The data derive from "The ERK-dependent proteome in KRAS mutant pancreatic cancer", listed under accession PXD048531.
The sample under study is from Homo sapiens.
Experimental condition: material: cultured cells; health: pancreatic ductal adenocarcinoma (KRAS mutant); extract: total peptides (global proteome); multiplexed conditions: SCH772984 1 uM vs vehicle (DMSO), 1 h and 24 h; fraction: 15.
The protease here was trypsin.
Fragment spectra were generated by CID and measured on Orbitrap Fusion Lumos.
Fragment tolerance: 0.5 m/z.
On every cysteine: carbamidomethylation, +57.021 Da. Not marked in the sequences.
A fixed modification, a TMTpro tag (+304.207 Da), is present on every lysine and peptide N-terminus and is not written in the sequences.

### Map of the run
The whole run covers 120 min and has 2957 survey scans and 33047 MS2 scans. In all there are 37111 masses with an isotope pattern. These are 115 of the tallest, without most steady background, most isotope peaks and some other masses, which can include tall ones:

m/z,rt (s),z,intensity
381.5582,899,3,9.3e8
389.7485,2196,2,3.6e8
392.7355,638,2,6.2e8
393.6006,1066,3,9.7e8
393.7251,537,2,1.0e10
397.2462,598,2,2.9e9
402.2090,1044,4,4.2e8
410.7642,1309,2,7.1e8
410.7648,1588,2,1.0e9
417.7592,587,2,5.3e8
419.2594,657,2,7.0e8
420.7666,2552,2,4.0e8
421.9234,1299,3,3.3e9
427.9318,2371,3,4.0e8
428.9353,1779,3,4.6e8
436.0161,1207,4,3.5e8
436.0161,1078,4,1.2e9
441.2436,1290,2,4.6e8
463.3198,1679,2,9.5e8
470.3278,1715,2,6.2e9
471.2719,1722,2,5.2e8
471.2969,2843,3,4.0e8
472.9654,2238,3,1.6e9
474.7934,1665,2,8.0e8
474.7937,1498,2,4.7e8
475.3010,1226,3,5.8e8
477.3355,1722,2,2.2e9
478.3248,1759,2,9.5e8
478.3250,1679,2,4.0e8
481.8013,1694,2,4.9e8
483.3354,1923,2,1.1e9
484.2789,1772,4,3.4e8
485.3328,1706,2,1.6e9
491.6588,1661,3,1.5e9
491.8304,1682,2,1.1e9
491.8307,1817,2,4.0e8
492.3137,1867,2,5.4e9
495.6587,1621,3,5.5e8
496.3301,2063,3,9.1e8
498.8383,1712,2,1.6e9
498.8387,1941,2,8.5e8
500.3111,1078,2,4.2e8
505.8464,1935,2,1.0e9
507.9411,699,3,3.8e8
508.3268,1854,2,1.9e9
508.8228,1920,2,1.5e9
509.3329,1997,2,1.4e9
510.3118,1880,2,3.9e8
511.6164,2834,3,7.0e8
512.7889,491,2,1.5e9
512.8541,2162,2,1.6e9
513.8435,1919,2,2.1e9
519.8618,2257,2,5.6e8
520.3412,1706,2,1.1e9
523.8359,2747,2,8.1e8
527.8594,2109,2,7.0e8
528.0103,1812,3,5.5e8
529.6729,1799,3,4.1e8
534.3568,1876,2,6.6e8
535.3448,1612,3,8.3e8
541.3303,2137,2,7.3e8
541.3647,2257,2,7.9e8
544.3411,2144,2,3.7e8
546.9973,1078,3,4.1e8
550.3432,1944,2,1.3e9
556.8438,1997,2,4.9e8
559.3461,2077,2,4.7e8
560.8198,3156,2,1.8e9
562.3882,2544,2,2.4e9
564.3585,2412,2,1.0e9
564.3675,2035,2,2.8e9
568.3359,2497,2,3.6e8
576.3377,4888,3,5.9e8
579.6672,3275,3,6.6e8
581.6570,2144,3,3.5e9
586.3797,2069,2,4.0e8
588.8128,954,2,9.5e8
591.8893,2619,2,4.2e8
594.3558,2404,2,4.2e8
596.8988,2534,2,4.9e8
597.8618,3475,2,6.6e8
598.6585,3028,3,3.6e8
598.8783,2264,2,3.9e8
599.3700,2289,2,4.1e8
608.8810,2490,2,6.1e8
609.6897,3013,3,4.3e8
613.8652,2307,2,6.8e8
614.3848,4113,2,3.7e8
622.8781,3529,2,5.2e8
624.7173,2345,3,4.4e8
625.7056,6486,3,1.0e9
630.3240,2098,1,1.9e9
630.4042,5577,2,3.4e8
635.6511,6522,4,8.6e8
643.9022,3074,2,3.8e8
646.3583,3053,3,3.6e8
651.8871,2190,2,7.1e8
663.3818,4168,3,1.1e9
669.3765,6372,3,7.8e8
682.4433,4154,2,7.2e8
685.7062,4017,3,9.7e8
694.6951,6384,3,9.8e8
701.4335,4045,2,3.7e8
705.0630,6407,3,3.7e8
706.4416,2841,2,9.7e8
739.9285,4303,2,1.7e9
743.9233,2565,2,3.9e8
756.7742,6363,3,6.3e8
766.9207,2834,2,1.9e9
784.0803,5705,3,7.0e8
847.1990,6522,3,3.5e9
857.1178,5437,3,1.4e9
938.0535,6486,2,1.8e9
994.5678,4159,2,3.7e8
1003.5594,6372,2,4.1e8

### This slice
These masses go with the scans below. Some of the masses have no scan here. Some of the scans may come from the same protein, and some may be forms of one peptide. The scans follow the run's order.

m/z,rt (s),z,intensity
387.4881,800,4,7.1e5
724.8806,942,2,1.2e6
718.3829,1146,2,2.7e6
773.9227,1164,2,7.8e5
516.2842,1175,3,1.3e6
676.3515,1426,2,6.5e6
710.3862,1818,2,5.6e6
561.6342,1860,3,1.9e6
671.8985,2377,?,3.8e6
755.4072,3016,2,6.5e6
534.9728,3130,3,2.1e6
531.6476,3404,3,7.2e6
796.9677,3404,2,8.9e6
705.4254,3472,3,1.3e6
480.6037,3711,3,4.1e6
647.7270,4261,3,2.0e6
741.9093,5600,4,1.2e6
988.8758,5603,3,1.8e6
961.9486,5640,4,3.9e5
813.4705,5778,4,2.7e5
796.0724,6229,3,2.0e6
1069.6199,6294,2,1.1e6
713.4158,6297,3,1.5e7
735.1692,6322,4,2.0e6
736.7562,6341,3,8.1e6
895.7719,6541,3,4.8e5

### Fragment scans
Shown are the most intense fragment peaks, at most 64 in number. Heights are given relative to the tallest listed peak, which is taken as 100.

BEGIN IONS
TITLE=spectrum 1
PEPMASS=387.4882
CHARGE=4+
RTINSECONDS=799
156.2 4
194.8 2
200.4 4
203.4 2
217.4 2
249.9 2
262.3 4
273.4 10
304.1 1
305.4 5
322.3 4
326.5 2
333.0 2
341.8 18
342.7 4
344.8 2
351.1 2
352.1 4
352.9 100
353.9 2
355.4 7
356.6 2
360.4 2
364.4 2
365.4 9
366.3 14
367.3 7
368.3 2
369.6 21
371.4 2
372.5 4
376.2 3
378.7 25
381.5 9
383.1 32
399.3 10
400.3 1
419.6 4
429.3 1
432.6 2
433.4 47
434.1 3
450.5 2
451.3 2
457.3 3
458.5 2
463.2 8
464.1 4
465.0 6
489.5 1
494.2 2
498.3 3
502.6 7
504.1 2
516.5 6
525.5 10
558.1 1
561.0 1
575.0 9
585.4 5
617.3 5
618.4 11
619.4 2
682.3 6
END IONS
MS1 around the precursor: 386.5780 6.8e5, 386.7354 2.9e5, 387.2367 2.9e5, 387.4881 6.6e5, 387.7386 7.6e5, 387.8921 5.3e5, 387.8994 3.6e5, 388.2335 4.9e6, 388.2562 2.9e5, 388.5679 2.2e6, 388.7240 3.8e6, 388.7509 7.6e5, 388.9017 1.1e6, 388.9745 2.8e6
First choice: QKPSVHSR
How sure: confident, 99%
Other contenders: none
Peak assignments: y2 (262.3), y3 (399.3), y4 (498.3), y5 (585.4), y6 2+ (341.8), b1 (433.4), b4 2+ (525.5), b5 2+ (575.0), precursor-H2O 4+ (383.1), y3 iso1 (400.3)

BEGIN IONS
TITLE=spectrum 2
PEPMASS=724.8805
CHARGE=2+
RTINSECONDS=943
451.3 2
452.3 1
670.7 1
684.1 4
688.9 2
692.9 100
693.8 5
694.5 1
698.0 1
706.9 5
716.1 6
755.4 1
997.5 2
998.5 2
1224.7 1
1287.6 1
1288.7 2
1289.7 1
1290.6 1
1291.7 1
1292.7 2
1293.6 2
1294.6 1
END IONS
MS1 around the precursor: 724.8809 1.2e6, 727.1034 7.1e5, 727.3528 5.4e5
First choice: M(ox)SSENEK
How sure: probable, 85%
Other contenders: none
Peak assignments: y1 (451.3), b4 (755.4), b6 (998.5), precursor-H2O 2+ (716.1)

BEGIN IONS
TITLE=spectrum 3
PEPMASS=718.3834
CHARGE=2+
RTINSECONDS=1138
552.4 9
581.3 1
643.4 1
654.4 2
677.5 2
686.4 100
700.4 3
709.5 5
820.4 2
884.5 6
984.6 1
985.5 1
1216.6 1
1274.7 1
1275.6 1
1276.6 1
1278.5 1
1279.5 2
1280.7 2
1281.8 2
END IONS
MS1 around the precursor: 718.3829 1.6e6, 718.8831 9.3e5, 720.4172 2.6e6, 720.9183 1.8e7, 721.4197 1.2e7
First choice: M(ox)ESTDTK
How sure: probable, 90%
Other contenders: none
Peak assignments: y2 (552.4), b5 (884.5), b6 (985.5), precursor-H2O 2+ (709.5)

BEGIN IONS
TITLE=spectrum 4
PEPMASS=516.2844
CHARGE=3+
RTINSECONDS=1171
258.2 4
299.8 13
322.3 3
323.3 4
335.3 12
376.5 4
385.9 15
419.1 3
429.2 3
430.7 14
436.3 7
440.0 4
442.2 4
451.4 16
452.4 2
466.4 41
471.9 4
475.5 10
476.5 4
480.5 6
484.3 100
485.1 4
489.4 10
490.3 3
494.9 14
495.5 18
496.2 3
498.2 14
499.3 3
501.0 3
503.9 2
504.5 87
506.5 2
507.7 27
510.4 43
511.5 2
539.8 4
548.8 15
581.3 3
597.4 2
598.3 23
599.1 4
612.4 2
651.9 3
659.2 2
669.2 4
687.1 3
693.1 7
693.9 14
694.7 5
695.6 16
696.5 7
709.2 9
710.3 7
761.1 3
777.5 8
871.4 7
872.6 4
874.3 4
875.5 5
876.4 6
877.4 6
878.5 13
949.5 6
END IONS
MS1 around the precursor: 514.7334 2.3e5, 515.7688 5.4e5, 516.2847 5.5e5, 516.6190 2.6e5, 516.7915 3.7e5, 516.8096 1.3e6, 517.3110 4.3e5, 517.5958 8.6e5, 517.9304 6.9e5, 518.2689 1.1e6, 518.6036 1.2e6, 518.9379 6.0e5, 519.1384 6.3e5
First choice: QNETTAM(ox)K
How sure: confident, 99%
Other contenders: none
Peak assignments: y1 (451.4), y2 (598.3), y2 2+ (299.8), y3 2+ (335.3), y4 2+ (385.9), y5 (871.4), y5 2+ (436.3), y6 2+ (501.0), b4 (777.5), b5 (878.5), b6 (949.5), b6 2+ (475.5), b5-H2O 2+ (430.7), b6-H2O 2+ (466.4), b7 2+ or y7-H2O 2+ (548.8), precursor-H2O 3+ (510.4), y1 iso1 (452.4), y5 iso1 (872.6)

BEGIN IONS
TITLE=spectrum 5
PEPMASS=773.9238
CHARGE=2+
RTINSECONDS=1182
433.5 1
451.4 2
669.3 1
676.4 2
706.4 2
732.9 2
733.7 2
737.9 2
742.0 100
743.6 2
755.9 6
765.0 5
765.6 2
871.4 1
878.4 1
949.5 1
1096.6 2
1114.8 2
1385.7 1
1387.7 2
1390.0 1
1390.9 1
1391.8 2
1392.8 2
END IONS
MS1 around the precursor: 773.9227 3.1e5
First choice: QNETTAM(ox)K
How sure: probable, 90%
Other contenders: none
Peak assignments: y7 (1114.8), b6 (949.5), precursor-H2O 2+ (765.0)

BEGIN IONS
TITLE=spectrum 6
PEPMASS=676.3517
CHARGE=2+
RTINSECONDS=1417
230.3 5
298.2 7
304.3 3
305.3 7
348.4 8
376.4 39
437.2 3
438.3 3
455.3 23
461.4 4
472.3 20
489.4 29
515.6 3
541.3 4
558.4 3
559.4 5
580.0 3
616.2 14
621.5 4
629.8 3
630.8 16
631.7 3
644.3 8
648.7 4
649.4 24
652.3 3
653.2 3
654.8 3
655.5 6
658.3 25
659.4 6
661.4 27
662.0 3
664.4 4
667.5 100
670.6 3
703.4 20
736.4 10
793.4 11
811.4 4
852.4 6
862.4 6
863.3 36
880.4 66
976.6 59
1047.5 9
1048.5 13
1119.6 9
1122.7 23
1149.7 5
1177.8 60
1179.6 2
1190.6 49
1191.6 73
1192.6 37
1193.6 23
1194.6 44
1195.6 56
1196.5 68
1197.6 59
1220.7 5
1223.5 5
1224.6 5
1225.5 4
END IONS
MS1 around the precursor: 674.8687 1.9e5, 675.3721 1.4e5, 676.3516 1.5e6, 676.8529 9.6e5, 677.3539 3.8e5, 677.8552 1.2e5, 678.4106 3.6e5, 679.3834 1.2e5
First choice: ALCSGSPAER
How sure: confident, 99%
Other contenders: none
Peak assignments: y2 (304.3), y4 (472.3), y5 (559.4), y6 (616.2), y7 (703.4), y8 (863.3), y9 (976.6), b1 (376.4), b2 (489.4), b3 (649.4), b4 (736.4), b5 (793.4), b6 (880.4), b8 (1048.5), b9 (1177.8), y4-NH3 (455.3), y5-H2O (541.3), b6-H2O (862.4), a1 (348.4), a2 (461.4), a3 (621.5), a6 (852.4), a9 (1149.7), precursor-H2O 2+ (667.5)

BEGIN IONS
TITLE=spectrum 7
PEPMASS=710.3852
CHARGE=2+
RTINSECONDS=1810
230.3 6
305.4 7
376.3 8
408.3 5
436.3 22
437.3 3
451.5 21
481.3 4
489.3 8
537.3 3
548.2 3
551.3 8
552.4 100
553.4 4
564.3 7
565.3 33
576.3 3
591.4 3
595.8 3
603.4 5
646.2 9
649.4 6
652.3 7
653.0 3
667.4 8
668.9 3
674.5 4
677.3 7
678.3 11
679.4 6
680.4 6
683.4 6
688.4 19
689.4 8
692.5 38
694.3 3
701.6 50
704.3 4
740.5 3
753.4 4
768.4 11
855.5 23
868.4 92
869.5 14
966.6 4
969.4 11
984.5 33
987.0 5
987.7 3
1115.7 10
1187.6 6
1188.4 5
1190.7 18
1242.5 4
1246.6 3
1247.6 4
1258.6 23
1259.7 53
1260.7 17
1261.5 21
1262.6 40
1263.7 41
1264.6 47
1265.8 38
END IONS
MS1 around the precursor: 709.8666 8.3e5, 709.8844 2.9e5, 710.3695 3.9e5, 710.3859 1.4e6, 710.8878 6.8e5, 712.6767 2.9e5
Relative to scan 3, this peptide measures about 16.00 Da lighter. The peaks in common include scan 3's y2. Shifted by that mass: that scan's b5 to 868.4, b6 to 969.4.
First choice: MESTDTK
How sure: confident, 99%
Other contenders: none
Peak assignments: y1 (451.5), y2 (552.4), y3 (667.4), y4 (768.4), y5 (855.5), y6 (984.5), b1 (436.3), b2 (565.3), b3 (652.3), b4 (753.4), b5 (868.4), b6 (969.4), y3-H2O (649.4), y6-H2O (966.6), b2-NH3 (548.2), a1 (408.3), a2 (537.3), precursor-H2O 2+ (701.6), b1 iso1 (437.3), y2 iso1 (553.4), b5 iso1 (869.5)

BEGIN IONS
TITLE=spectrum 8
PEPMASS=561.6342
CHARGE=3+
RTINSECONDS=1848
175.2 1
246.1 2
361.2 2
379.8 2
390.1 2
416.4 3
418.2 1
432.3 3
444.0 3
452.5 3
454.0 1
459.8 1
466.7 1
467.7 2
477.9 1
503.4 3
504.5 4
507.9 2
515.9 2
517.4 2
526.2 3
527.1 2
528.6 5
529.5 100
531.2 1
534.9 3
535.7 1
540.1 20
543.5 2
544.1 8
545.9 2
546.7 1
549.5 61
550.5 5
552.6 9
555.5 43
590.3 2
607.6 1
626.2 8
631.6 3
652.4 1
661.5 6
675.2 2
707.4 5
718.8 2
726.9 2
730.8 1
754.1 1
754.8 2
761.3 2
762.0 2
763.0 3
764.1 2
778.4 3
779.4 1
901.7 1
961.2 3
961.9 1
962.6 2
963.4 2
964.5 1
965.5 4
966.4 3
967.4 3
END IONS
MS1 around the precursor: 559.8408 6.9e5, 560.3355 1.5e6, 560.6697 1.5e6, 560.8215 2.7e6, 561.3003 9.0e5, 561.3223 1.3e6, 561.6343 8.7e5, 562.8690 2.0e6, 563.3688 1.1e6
First choice: VVATTQM(ox)QAADAR isolated at M+1
How sure: probable, 90%
Other contenders: none
Peak assignments: y4 (432.3), y7 (778.4), y9 2+ (504.5), b9 2+ (626.2), b10 2+ (661.5), y7 iso1 (779.4)

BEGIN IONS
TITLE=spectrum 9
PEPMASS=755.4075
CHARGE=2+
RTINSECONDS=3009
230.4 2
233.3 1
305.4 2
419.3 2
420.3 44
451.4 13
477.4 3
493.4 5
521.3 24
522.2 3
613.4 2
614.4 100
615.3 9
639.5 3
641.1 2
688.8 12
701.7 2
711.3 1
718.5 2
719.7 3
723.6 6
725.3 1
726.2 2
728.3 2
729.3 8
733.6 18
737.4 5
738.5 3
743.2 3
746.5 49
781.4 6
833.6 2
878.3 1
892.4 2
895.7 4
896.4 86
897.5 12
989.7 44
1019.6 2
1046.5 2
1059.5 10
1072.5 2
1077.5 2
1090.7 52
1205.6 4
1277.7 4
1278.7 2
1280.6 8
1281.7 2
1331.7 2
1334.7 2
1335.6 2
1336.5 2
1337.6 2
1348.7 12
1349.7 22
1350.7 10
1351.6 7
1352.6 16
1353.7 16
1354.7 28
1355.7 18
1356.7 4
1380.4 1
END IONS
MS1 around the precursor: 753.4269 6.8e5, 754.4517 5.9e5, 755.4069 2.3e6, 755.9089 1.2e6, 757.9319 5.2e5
First choice: DTPYDYK
How sure: confident, 99%
Other contenders: none
Peak assignments: y1 (451.4), y2 (614.4), y3 (729.3), y5 (989.7), y6 (1090.7), b1 (420.3), b2 (521.3), b4 (781.4), b5 (896.4), b6 (1059.5), y6-H2O (1072.5), a2 (493.4), precursor-H2O 2+ (746.5), b2 iso1 (522.2), y2 iso1 (615.3), b5 iso1 (897.5)

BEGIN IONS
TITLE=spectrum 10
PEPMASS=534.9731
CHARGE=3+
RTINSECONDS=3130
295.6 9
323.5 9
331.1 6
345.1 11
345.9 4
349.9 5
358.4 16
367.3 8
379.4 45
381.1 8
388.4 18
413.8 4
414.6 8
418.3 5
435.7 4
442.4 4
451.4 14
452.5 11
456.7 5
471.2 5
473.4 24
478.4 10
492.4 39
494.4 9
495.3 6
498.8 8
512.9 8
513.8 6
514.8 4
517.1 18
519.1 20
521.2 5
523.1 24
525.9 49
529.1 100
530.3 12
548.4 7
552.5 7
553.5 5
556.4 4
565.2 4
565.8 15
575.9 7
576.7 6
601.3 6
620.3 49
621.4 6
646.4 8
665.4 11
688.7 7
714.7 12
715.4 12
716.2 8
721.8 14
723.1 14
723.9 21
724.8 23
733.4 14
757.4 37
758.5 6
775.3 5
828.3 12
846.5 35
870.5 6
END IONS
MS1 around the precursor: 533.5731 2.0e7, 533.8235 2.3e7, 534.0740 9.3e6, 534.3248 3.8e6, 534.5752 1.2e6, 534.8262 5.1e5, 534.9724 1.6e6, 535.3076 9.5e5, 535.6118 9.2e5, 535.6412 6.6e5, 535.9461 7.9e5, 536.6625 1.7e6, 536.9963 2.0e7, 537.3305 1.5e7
First choice: LNNSLHFAQVR
How sure: confident, 99%
Other contenders: none
Peak assignments: y4 (473.4), y5 (620.3), y6 (757.4), y6 2+ (379.4), y7 (870.5), y7 2+ (435.7), b1 (418.3), b3 (646.4), b4 (733.4), b5 (846.5), b6 2+ (492.4), b7 2+ (565.8), b8 2+ (601.3), b9 2+ (665.4), b10 2+ (714.7), precursor-H2O 3+ (529.1), y5 iso1 (621.4), y6 iso1 (758.5)

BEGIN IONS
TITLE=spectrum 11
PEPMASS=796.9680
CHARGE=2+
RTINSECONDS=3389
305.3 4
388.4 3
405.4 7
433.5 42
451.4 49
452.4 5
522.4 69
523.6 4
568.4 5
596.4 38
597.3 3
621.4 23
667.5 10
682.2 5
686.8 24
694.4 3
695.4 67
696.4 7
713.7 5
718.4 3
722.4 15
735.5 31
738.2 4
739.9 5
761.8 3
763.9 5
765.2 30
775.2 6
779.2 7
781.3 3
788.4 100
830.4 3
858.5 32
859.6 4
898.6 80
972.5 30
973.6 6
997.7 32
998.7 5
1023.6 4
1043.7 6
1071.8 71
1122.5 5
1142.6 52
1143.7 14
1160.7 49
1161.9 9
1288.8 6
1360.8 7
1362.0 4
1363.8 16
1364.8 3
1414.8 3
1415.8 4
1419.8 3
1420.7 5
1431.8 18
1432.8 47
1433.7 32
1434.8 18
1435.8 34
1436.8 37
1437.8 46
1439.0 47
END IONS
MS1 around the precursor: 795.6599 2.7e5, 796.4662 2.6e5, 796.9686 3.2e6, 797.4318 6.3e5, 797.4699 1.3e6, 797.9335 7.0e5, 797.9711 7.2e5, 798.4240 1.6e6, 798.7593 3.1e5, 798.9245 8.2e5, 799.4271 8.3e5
First choice: QYVYNVAK
How sure: confident, 99%
Other contenders: none
Peak assignments: y1 (451.4), y2 (522.4), y3 (621.4), y4 (735.5), y5 (898.6), y6 (997.7), y7 (1160.7), b2 (596.4), b3 (695.4), b4 (858.5), b5 (972.5), b6 (1071.8), b7 (1142.6), y4-NH3 (718.4), a1 (405.4), a2 (568.4), a3 (667.5), b1 or y1-H2O (433.5), precursor-H2O 2+ (788.4), y1 iso1 (452.4), y2 iso1 (523.6), b2 iso1 (597.3), b3 iso1 (696.4), b4 iso1 (859.6), b5 iso1 (973.6), y6 iso1 (998.7), y7 iso1 (1161.9)

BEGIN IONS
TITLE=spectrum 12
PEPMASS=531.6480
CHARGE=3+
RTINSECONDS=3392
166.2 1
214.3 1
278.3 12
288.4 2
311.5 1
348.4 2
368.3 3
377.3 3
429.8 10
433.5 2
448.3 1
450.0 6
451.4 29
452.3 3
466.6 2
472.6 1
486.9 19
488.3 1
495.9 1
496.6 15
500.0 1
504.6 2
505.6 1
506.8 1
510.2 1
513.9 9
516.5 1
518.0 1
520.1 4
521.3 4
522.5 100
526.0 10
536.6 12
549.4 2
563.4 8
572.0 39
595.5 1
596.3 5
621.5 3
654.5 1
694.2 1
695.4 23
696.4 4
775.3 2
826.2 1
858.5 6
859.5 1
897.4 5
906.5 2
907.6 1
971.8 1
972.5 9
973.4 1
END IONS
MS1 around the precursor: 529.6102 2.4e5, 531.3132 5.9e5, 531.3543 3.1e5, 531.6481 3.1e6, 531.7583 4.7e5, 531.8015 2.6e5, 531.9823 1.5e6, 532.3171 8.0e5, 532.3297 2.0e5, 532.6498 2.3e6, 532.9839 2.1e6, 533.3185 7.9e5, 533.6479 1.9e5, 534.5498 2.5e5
The same neutral mass as scan 11, at another charge and at about the same time. The peaks in common include scan 11's b2, b3, b4, b5, y1, y2 and y3.
First choice: QYVYNVAK
How sure: confident, 99%
Other contenders: none
Peak assignments: y1 (451.4), y2 (522.5), y3 (621.5), y4 2+ (368.3), y5 2+ (450.0), b2 (596.3), b3 (695.4), b4 (858.5), b4 2+ (429.8), b5 (972.5), b5 2+ (486.9), b6 2+ (536.6), b7 2+ (572.0), precursor-H2O 3+ (526.0), y1 iso1 (452.3), b3 iso1 (696.4), b4 iso1 (859.5), b5 iso1 (973.4)

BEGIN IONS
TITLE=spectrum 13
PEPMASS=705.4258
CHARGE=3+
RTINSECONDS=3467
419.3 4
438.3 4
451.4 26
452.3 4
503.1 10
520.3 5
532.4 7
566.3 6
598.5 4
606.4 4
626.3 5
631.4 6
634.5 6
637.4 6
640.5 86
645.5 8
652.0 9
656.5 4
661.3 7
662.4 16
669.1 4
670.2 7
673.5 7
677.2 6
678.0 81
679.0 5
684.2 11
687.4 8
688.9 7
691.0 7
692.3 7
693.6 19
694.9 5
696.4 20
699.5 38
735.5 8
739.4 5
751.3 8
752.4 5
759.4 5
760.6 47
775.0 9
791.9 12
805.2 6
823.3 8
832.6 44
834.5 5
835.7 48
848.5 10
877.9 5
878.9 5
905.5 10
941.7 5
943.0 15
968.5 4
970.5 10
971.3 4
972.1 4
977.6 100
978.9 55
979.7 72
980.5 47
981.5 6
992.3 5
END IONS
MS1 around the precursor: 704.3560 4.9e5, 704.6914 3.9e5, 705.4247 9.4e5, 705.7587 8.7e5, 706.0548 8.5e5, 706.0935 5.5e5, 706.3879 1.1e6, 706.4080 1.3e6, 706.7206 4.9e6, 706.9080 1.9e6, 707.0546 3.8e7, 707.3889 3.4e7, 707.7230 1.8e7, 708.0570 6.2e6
First choice: NILDSKPTAN(deam)K
How sure: confident, 99%
Other contenders: none
Peak assignments: y1 (451.4), y3 (637.4), y5 (835.7), y6 2+ (634.5), y7 2+ (678.0), y8 2+ (735.5), y9 2+ (791.9), y10 2+ (848.5), b1 (419.3), b2 (532.4), b3 (645.5), b4 (760.6), b6 2+ (640.5), b9 2+ (775.0), b10 2+ (832.6), precursor-H2O 3+ (699.5), y1 iso1 (452.3)

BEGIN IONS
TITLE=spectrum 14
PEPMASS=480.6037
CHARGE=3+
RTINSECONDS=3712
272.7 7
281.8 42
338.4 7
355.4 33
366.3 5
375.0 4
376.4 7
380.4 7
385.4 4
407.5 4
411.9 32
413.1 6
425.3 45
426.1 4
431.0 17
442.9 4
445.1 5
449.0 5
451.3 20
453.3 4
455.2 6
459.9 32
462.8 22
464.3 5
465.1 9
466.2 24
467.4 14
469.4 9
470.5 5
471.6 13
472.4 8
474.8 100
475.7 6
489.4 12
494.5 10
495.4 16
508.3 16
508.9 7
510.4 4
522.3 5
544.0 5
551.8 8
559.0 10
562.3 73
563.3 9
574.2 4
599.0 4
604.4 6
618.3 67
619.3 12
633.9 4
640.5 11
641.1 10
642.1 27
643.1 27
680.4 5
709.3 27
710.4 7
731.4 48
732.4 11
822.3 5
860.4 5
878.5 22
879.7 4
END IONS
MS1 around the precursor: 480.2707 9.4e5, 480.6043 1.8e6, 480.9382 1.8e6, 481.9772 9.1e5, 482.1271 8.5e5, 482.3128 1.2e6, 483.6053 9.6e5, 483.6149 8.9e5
First choice: AIELFHSYR
How sure: confident, 99%
Other contenders: none
Peak assignments: y3 (425.3), y4 (562.3), y4 2+ (281.8), y5 (709.3), y5 2+ (355.4), y6 (822.3), y6 2+ (411.9), b2 (489.4), b3 (618.3), b4 (731.4), b4 2+ (366.3), b5 (878.5), b6 2+ (508.3), b7 2+ (551.8), precursor-H2O 3+ (474.8), y4 iso1 (563.3), b3 iso1 (619.3), y5 iso1 (710.4), b4 iso1 (732.4), b5 iso1 (879.7)

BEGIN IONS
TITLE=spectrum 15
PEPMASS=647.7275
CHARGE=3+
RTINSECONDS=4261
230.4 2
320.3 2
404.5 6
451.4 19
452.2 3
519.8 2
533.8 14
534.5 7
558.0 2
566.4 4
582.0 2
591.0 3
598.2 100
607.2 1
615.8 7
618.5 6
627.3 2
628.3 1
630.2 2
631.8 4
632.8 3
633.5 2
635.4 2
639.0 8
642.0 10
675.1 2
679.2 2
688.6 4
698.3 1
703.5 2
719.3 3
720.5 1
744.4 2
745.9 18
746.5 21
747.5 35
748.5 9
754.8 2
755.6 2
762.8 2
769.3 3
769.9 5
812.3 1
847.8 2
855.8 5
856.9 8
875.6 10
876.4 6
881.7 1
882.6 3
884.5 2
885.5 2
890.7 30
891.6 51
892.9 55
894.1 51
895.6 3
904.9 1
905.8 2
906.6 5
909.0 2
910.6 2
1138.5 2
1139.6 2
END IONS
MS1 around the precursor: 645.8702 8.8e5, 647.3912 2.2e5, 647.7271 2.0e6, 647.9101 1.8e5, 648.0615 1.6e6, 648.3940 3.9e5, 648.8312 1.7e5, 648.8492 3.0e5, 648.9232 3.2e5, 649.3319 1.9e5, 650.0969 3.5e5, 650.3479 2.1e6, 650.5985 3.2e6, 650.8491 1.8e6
First choice: VTLEYRPVIDK
How sure: confident, 99%
Other contenders: none
Peak assignments: y1 (451.4), y2 (566.4), y5 (875.6), y7 2+ (598.2), b1 (404.5), b3 (618.5), b4 (747.5), b5 (910.6), b6 2+ (533.8), b9 2+ (688.6), b10 2+ (745.9), precursor-H2O 3+ (642.0), y1 iso1 (452.2), b4 iso1 (748.5), y5 iso1 (876.4)

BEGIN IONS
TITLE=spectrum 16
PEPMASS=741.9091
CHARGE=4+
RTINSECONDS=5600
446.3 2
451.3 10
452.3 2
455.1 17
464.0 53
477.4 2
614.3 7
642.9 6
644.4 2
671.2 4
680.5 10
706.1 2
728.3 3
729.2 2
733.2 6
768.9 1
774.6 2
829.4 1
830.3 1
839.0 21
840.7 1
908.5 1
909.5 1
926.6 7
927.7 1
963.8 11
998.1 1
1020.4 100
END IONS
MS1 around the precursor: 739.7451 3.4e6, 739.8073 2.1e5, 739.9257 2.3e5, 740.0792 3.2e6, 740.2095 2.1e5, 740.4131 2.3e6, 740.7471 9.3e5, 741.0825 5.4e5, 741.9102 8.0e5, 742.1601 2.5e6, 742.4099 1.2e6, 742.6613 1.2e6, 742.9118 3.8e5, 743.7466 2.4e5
First choice: EPIPVLPTVHYNM(ox)GGIPTNYK
How sure: probable, 90%
Other contenders: none
Peak assignments: y1 (451.3), y2 (614.3), y3 (728.3), y5 (926.6), y5 2+ (464.0), b15 2+ (963.8), b16 2+ (1020.4), y1 iso1 (452.3), y5 iso1 (927.7)

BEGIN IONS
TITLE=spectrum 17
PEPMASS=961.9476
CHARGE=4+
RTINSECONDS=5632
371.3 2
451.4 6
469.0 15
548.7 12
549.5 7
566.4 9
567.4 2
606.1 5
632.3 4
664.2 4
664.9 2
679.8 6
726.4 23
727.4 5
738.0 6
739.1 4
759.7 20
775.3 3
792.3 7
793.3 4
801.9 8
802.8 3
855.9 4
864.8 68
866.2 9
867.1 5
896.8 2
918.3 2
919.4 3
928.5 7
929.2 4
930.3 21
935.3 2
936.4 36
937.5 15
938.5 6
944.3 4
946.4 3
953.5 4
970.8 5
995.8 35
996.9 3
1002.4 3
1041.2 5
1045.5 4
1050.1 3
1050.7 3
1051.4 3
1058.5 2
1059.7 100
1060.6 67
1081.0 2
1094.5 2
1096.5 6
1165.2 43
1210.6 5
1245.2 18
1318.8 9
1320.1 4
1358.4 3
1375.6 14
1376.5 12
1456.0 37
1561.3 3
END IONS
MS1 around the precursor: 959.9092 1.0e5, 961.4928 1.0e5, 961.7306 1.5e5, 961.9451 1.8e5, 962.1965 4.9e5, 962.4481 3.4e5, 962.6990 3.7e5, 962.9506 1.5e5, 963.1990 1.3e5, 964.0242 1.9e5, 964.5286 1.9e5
First choice: ADDICDHTLEQQQMQPLCFNCPICDK
How sure: confident, 99%
Other contenders: none
Peak assignments: y1 (451.4), y2 (566.4), y3 (726.4), y5 (936.4), y5 2+ (469.0), y6 (1096.5), y6 2+ (548.7), y7 (1210.6), y9 2+ (759.7), y11 2+ (864.8), y12 2+ (928.5), b10 2+ (738.0), b11 2+ (801.9), b12 2+ (866.2), b13 2+ (930.3), b14 2+ (995.8), b15 2+ (1059.7), b20 2+ (1375.6), y2 iso1 (567.4), y3 iso1 (727.4), y5 iso1 (937.5)

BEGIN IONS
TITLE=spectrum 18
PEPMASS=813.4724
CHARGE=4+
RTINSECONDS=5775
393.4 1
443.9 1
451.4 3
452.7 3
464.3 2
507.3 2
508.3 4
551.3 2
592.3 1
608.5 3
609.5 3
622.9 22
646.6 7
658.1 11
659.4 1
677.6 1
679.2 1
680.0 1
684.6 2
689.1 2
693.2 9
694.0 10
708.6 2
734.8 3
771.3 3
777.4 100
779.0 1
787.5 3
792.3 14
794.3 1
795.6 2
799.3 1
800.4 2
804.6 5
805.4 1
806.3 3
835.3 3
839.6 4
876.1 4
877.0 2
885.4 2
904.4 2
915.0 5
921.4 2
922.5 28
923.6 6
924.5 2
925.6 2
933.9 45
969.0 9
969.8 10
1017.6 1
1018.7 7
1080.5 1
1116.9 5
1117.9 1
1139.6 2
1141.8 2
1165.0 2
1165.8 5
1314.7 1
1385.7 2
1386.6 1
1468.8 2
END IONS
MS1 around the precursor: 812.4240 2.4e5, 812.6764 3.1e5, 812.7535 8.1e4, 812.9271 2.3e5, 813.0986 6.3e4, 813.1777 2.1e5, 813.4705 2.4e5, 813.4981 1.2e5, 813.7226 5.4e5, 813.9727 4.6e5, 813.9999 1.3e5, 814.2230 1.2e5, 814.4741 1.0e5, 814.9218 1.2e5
First choice: SLQTTSPPVVAPGNEN(deam)GLAVPVPLRK
How sure: probable, 85%
Other contenders: none
Peak assignments: y1 (451.4), y15 2+ (933.9), y15 3+ (622.9), y16 3+ (646.6), y17 2+ (1018.7), y20 3+ (777.4), y21 3+ (806.3), b5 (835.3), b6 (922.5), b10 2+ (658.1), b11 (1385.7), b11 2+ (693.2), y14-H2O 2+ (876.1), y16 2+ or b17-H2O 2+ (969.0), b6 iso1 (923.6), b11 iso1 (1386.6)

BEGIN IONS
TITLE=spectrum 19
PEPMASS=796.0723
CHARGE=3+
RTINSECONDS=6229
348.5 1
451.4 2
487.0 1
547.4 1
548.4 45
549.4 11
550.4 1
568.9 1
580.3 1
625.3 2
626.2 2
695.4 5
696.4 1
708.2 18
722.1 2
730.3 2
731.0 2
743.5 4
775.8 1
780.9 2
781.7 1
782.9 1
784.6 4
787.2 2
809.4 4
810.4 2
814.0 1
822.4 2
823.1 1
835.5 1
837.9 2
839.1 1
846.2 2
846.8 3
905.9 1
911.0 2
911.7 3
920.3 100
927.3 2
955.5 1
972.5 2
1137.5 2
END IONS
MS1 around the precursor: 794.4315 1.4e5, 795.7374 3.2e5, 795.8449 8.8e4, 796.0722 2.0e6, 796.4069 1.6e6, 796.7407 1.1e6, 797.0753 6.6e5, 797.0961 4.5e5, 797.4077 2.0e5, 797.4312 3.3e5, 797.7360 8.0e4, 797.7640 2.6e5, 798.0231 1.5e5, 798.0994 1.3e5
First choice: N(deam)CYPSPLNYYNFPK
How sure: confident, 98%
Other contenders: none
Peak assignments: y1 (451.4), y2 (548.4), y3 (695.4), y4 (809.4), b3 (743.5), b5 (927.3), b9 2+ (708.2), b12 2+ (920.3), y2 iso1 (549.4), y3 iso1 (696.4), y4 iso1 (810.4)

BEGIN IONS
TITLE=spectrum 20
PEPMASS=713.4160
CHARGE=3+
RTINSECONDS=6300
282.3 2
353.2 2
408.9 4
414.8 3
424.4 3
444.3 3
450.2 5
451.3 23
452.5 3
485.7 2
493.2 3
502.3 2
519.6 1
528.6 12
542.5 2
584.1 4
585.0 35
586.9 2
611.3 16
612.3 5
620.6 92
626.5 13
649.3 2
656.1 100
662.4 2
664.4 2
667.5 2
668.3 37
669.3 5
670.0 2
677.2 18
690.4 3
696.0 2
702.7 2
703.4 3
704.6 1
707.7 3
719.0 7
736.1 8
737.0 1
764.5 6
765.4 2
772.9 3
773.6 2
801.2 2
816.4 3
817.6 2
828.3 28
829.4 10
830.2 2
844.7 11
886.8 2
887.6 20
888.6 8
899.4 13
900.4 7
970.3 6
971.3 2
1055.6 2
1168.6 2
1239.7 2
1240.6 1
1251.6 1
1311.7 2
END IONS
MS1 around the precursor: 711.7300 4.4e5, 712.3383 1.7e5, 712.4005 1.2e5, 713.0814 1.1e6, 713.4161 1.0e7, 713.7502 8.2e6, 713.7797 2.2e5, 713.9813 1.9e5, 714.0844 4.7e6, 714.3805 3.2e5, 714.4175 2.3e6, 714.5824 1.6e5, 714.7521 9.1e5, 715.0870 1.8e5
First choice: VSLVLAPALAACGCK
How sure: confident, 99%
Other contenders: none
Peak assignments: y1 (451.3), y2 (611.3), y3 (668.3), y4 (828.3), y4 2+ (414.8), y5 (899.4), y5 2+ (450.2), y6 (970.3), y7 2+ (542.5), y9 (1251.6), y9 2+ (626.5), b4 (703.4), b6 (887.6), b8 (1055.6), b8 2+ (528.6), b9 2+ (585.0), b10 (1239.7), b10 2+ (620.6), b11 2+ (656.1), b12 2+ (736.1), b13 2+ (764.5), b14 2+ (844.7), y1 iso1 (452.5), y2 iso1 (612.3), y3 iso1 (669.3), b4 iso1 (704.6), y4 iso1 (829.4), b6 iso1 (888.6), y5 iso1 (900.4), y6 iso1 (971.3), b10 iso1 (1240.6)

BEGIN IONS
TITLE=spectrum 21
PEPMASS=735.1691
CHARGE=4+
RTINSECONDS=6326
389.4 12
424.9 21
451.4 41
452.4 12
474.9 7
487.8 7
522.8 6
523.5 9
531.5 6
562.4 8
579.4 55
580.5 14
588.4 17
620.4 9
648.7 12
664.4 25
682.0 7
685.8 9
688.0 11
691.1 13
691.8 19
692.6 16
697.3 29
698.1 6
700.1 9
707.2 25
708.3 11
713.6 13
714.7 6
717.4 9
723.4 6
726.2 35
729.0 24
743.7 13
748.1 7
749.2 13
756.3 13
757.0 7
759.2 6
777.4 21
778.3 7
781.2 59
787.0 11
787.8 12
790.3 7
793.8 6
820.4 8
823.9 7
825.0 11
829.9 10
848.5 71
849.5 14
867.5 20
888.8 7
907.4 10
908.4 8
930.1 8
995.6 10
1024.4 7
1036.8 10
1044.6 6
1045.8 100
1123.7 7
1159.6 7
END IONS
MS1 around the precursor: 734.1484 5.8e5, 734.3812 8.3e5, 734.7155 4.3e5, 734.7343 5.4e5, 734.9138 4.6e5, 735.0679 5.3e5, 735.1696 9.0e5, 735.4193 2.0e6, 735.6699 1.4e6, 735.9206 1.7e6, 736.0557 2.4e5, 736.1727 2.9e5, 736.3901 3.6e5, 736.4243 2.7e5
First choice: IVFIAPTDQGTQTEALQQLQK
How sure: confident, 99%
Other contenders: none
Peak assignments: y1 (451.4), y2 (579.4), y4 (820.4), y5 2+ (474.9), y6 2+ (531.5), y9 2+ (682.0), y12 2+ (825.0), y16 2+ (1045.8), b3 (664.4), b4 (777.4), b5 (848.5), b16 2+ (995.6), b18 2+ (1123.7), y2-NH3 (562.4), y6-NH3 (1044.6), b15-H2O 2+ (930.1), y1 iso1 (452.4), y2 iso1 (580.5), b4 iso1 (778.3), b5 iso1 (849.5)

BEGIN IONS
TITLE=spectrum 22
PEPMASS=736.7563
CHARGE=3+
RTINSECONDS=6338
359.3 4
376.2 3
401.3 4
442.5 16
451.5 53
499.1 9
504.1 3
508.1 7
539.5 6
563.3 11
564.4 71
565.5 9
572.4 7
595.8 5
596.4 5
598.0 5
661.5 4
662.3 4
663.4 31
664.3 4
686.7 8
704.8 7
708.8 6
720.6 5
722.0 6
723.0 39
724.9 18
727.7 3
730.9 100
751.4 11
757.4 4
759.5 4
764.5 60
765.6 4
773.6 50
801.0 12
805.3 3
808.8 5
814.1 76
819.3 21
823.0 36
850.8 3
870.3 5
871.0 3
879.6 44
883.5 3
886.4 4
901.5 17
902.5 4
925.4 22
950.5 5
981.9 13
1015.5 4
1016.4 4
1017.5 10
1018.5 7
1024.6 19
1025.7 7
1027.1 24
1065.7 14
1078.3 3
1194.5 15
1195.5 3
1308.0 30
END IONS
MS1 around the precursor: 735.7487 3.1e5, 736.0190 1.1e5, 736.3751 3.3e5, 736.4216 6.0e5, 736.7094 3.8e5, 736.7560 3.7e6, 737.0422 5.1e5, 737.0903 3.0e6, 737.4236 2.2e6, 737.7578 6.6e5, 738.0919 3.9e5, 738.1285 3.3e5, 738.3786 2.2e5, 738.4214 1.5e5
First choice: NLSTVMDEIHTVLK
How sure: confident, 99%
Other contenders: none
Peak assignments: y2 (564.4), y3 (663.4), y4 (764.5), y5 (901.5), y7 2+ (572.4), b6 (950.5), b8 (1194.5), b10 2+ (723.0), b11 2+ (773.6), b12 2+ (823.0), b13 2+ (879.6), y5-H2O (883.5), y7-H2O 2+ (563.3), b12-H2O 2+ (814.1), y1 or y5 2+ (451.5), precursor-H2O 3+ (730.9), y2 iso1 (565.5), y3 iso1 (664.3), y4 iso1 (765.6), y5 iso1 (902.5), b8 iso1 (1195.5)

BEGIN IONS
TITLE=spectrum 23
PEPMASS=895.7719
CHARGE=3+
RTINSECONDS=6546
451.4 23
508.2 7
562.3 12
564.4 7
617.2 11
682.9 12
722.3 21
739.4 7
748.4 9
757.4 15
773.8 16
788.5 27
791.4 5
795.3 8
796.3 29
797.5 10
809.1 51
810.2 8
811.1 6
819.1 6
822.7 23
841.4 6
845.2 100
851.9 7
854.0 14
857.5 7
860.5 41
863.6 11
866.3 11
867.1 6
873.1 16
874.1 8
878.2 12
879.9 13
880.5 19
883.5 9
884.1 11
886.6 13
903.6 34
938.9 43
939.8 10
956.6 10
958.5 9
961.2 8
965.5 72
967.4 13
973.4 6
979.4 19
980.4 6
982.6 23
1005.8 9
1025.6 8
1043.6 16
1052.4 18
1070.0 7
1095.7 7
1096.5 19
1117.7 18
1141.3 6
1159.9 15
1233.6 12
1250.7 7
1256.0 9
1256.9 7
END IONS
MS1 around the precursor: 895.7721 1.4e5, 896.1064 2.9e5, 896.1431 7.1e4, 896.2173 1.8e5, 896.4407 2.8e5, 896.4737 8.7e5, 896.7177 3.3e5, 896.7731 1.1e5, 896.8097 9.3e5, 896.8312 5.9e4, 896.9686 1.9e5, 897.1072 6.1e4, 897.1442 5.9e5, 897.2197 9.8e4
First choice: AEDDIDSSILETLVASCCNLR
How sure: probable, 90%
Other contenders: none
Peak assignments: y4 (562.3), y5 (722.3), y6 (809.1), y7 (880.5), y8 (979.4), b9 (1250.7), b13 2+ (854.0), b14 2+ (903.6), b15 2+ (938.9), b16 2+ (982.6), b20 2+ (1256.0), y6-H2O (791.4), b12-H2O 2+ (788.5), b13-H2O 2+ (845.2), y6 iso1 (810.2), y8 iso1 (980.4)

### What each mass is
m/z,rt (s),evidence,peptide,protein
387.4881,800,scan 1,QKPSVHSR,YTHDC1
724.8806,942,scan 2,M(ox)SSENEK,CALCOCO2
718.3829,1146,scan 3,M(ox)ESTDTK,YTHDC1
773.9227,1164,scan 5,QNETTAM(ox)K,CALCOCO2
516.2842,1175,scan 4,QNETTAM(ox)K,CALCOCO2
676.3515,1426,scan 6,ALCSGSPAER,TYMP
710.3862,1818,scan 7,MESTDTK,YTHDC1
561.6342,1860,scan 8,VVATTQM(ox)QAADAR isolated at M+1,ANPEP
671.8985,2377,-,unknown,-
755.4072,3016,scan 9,DTPYDYK,STK10
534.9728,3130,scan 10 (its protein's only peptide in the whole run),LNNSLHFAQVR,NAA25 (rests on one peptide)
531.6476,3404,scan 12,QYVYNVAK,IVD
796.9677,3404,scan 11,QYVYNVAK,IVD
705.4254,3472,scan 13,NILDSKPTAN(deam)K,CORO1C
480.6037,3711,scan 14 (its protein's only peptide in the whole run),AIELFHSYR,PTPN9 (rests on one peptide)
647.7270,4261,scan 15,VTLEYRPVIDK,SDHA
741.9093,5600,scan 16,EPIPVLPTVHYNM(ox)GGIPTNYK,SDHA
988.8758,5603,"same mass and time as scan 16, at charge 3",EPIPVLPTVHYNM(ox)GGIPTNYK,SDHA
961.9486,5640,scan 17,ADDICDHTLEQQQMQPLCFNCPICDK,CALCOCO2
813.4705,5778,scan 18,SLQTTSPPVVAPGNEN(deam)GLAVPVPLRK,STK10
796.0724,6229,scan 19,N(deam)CYPSPLNYYNFPK,METAP1
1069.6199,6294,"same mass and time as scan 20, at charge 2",VSLVLAPALAACGCK,TYMP
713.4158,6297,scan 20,VSLVLAPALAACGCK,TYMP
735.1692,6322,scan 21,IVFIAPTDQGTQTEALQQLQK,MPP1
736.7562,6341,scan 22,NLSTVMDEIHTVLK,CCAR1
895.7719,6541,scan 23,AEDDIDSSILETLVASCCNLR,FBXL18

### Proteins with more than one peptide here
- Scans 1, 3 and 7: 2 peptides of YTH domain-containing protein 1 (YTHDC1, Q96MU7). These scans cover residues 52-58 and 60-67 of its 727 residues.
- Scans 2, 4, 5 and 17: 3 peptides of Calcium-binding and coiled-coil domain-containing protein 2 (CALCOCO2, Q13137). These scans cover residues 219-225, 291-298 and 402-427 of its 446 residues.
- Scans 6 and 20: 2 peptides of Thymidine phosphorylase (TYMP, P19971). These scans cover residues 125-139 and 359-368 of its 482 residues.
- Scans 9 and 18: 2 peptides of Serine/threonine-protein kinase 10 (STK10, O94804). These scans cover residues 211-217 and 387-412 of its 968 residues.
- Scans 15 and 16: 2 peptides of Succinate dehydrogenase [ubiquinone] flavoprotein subunit, mitochondrial (SDHA, P31040). These scans cover residues 398-418 and 637-647 of its 664 residues.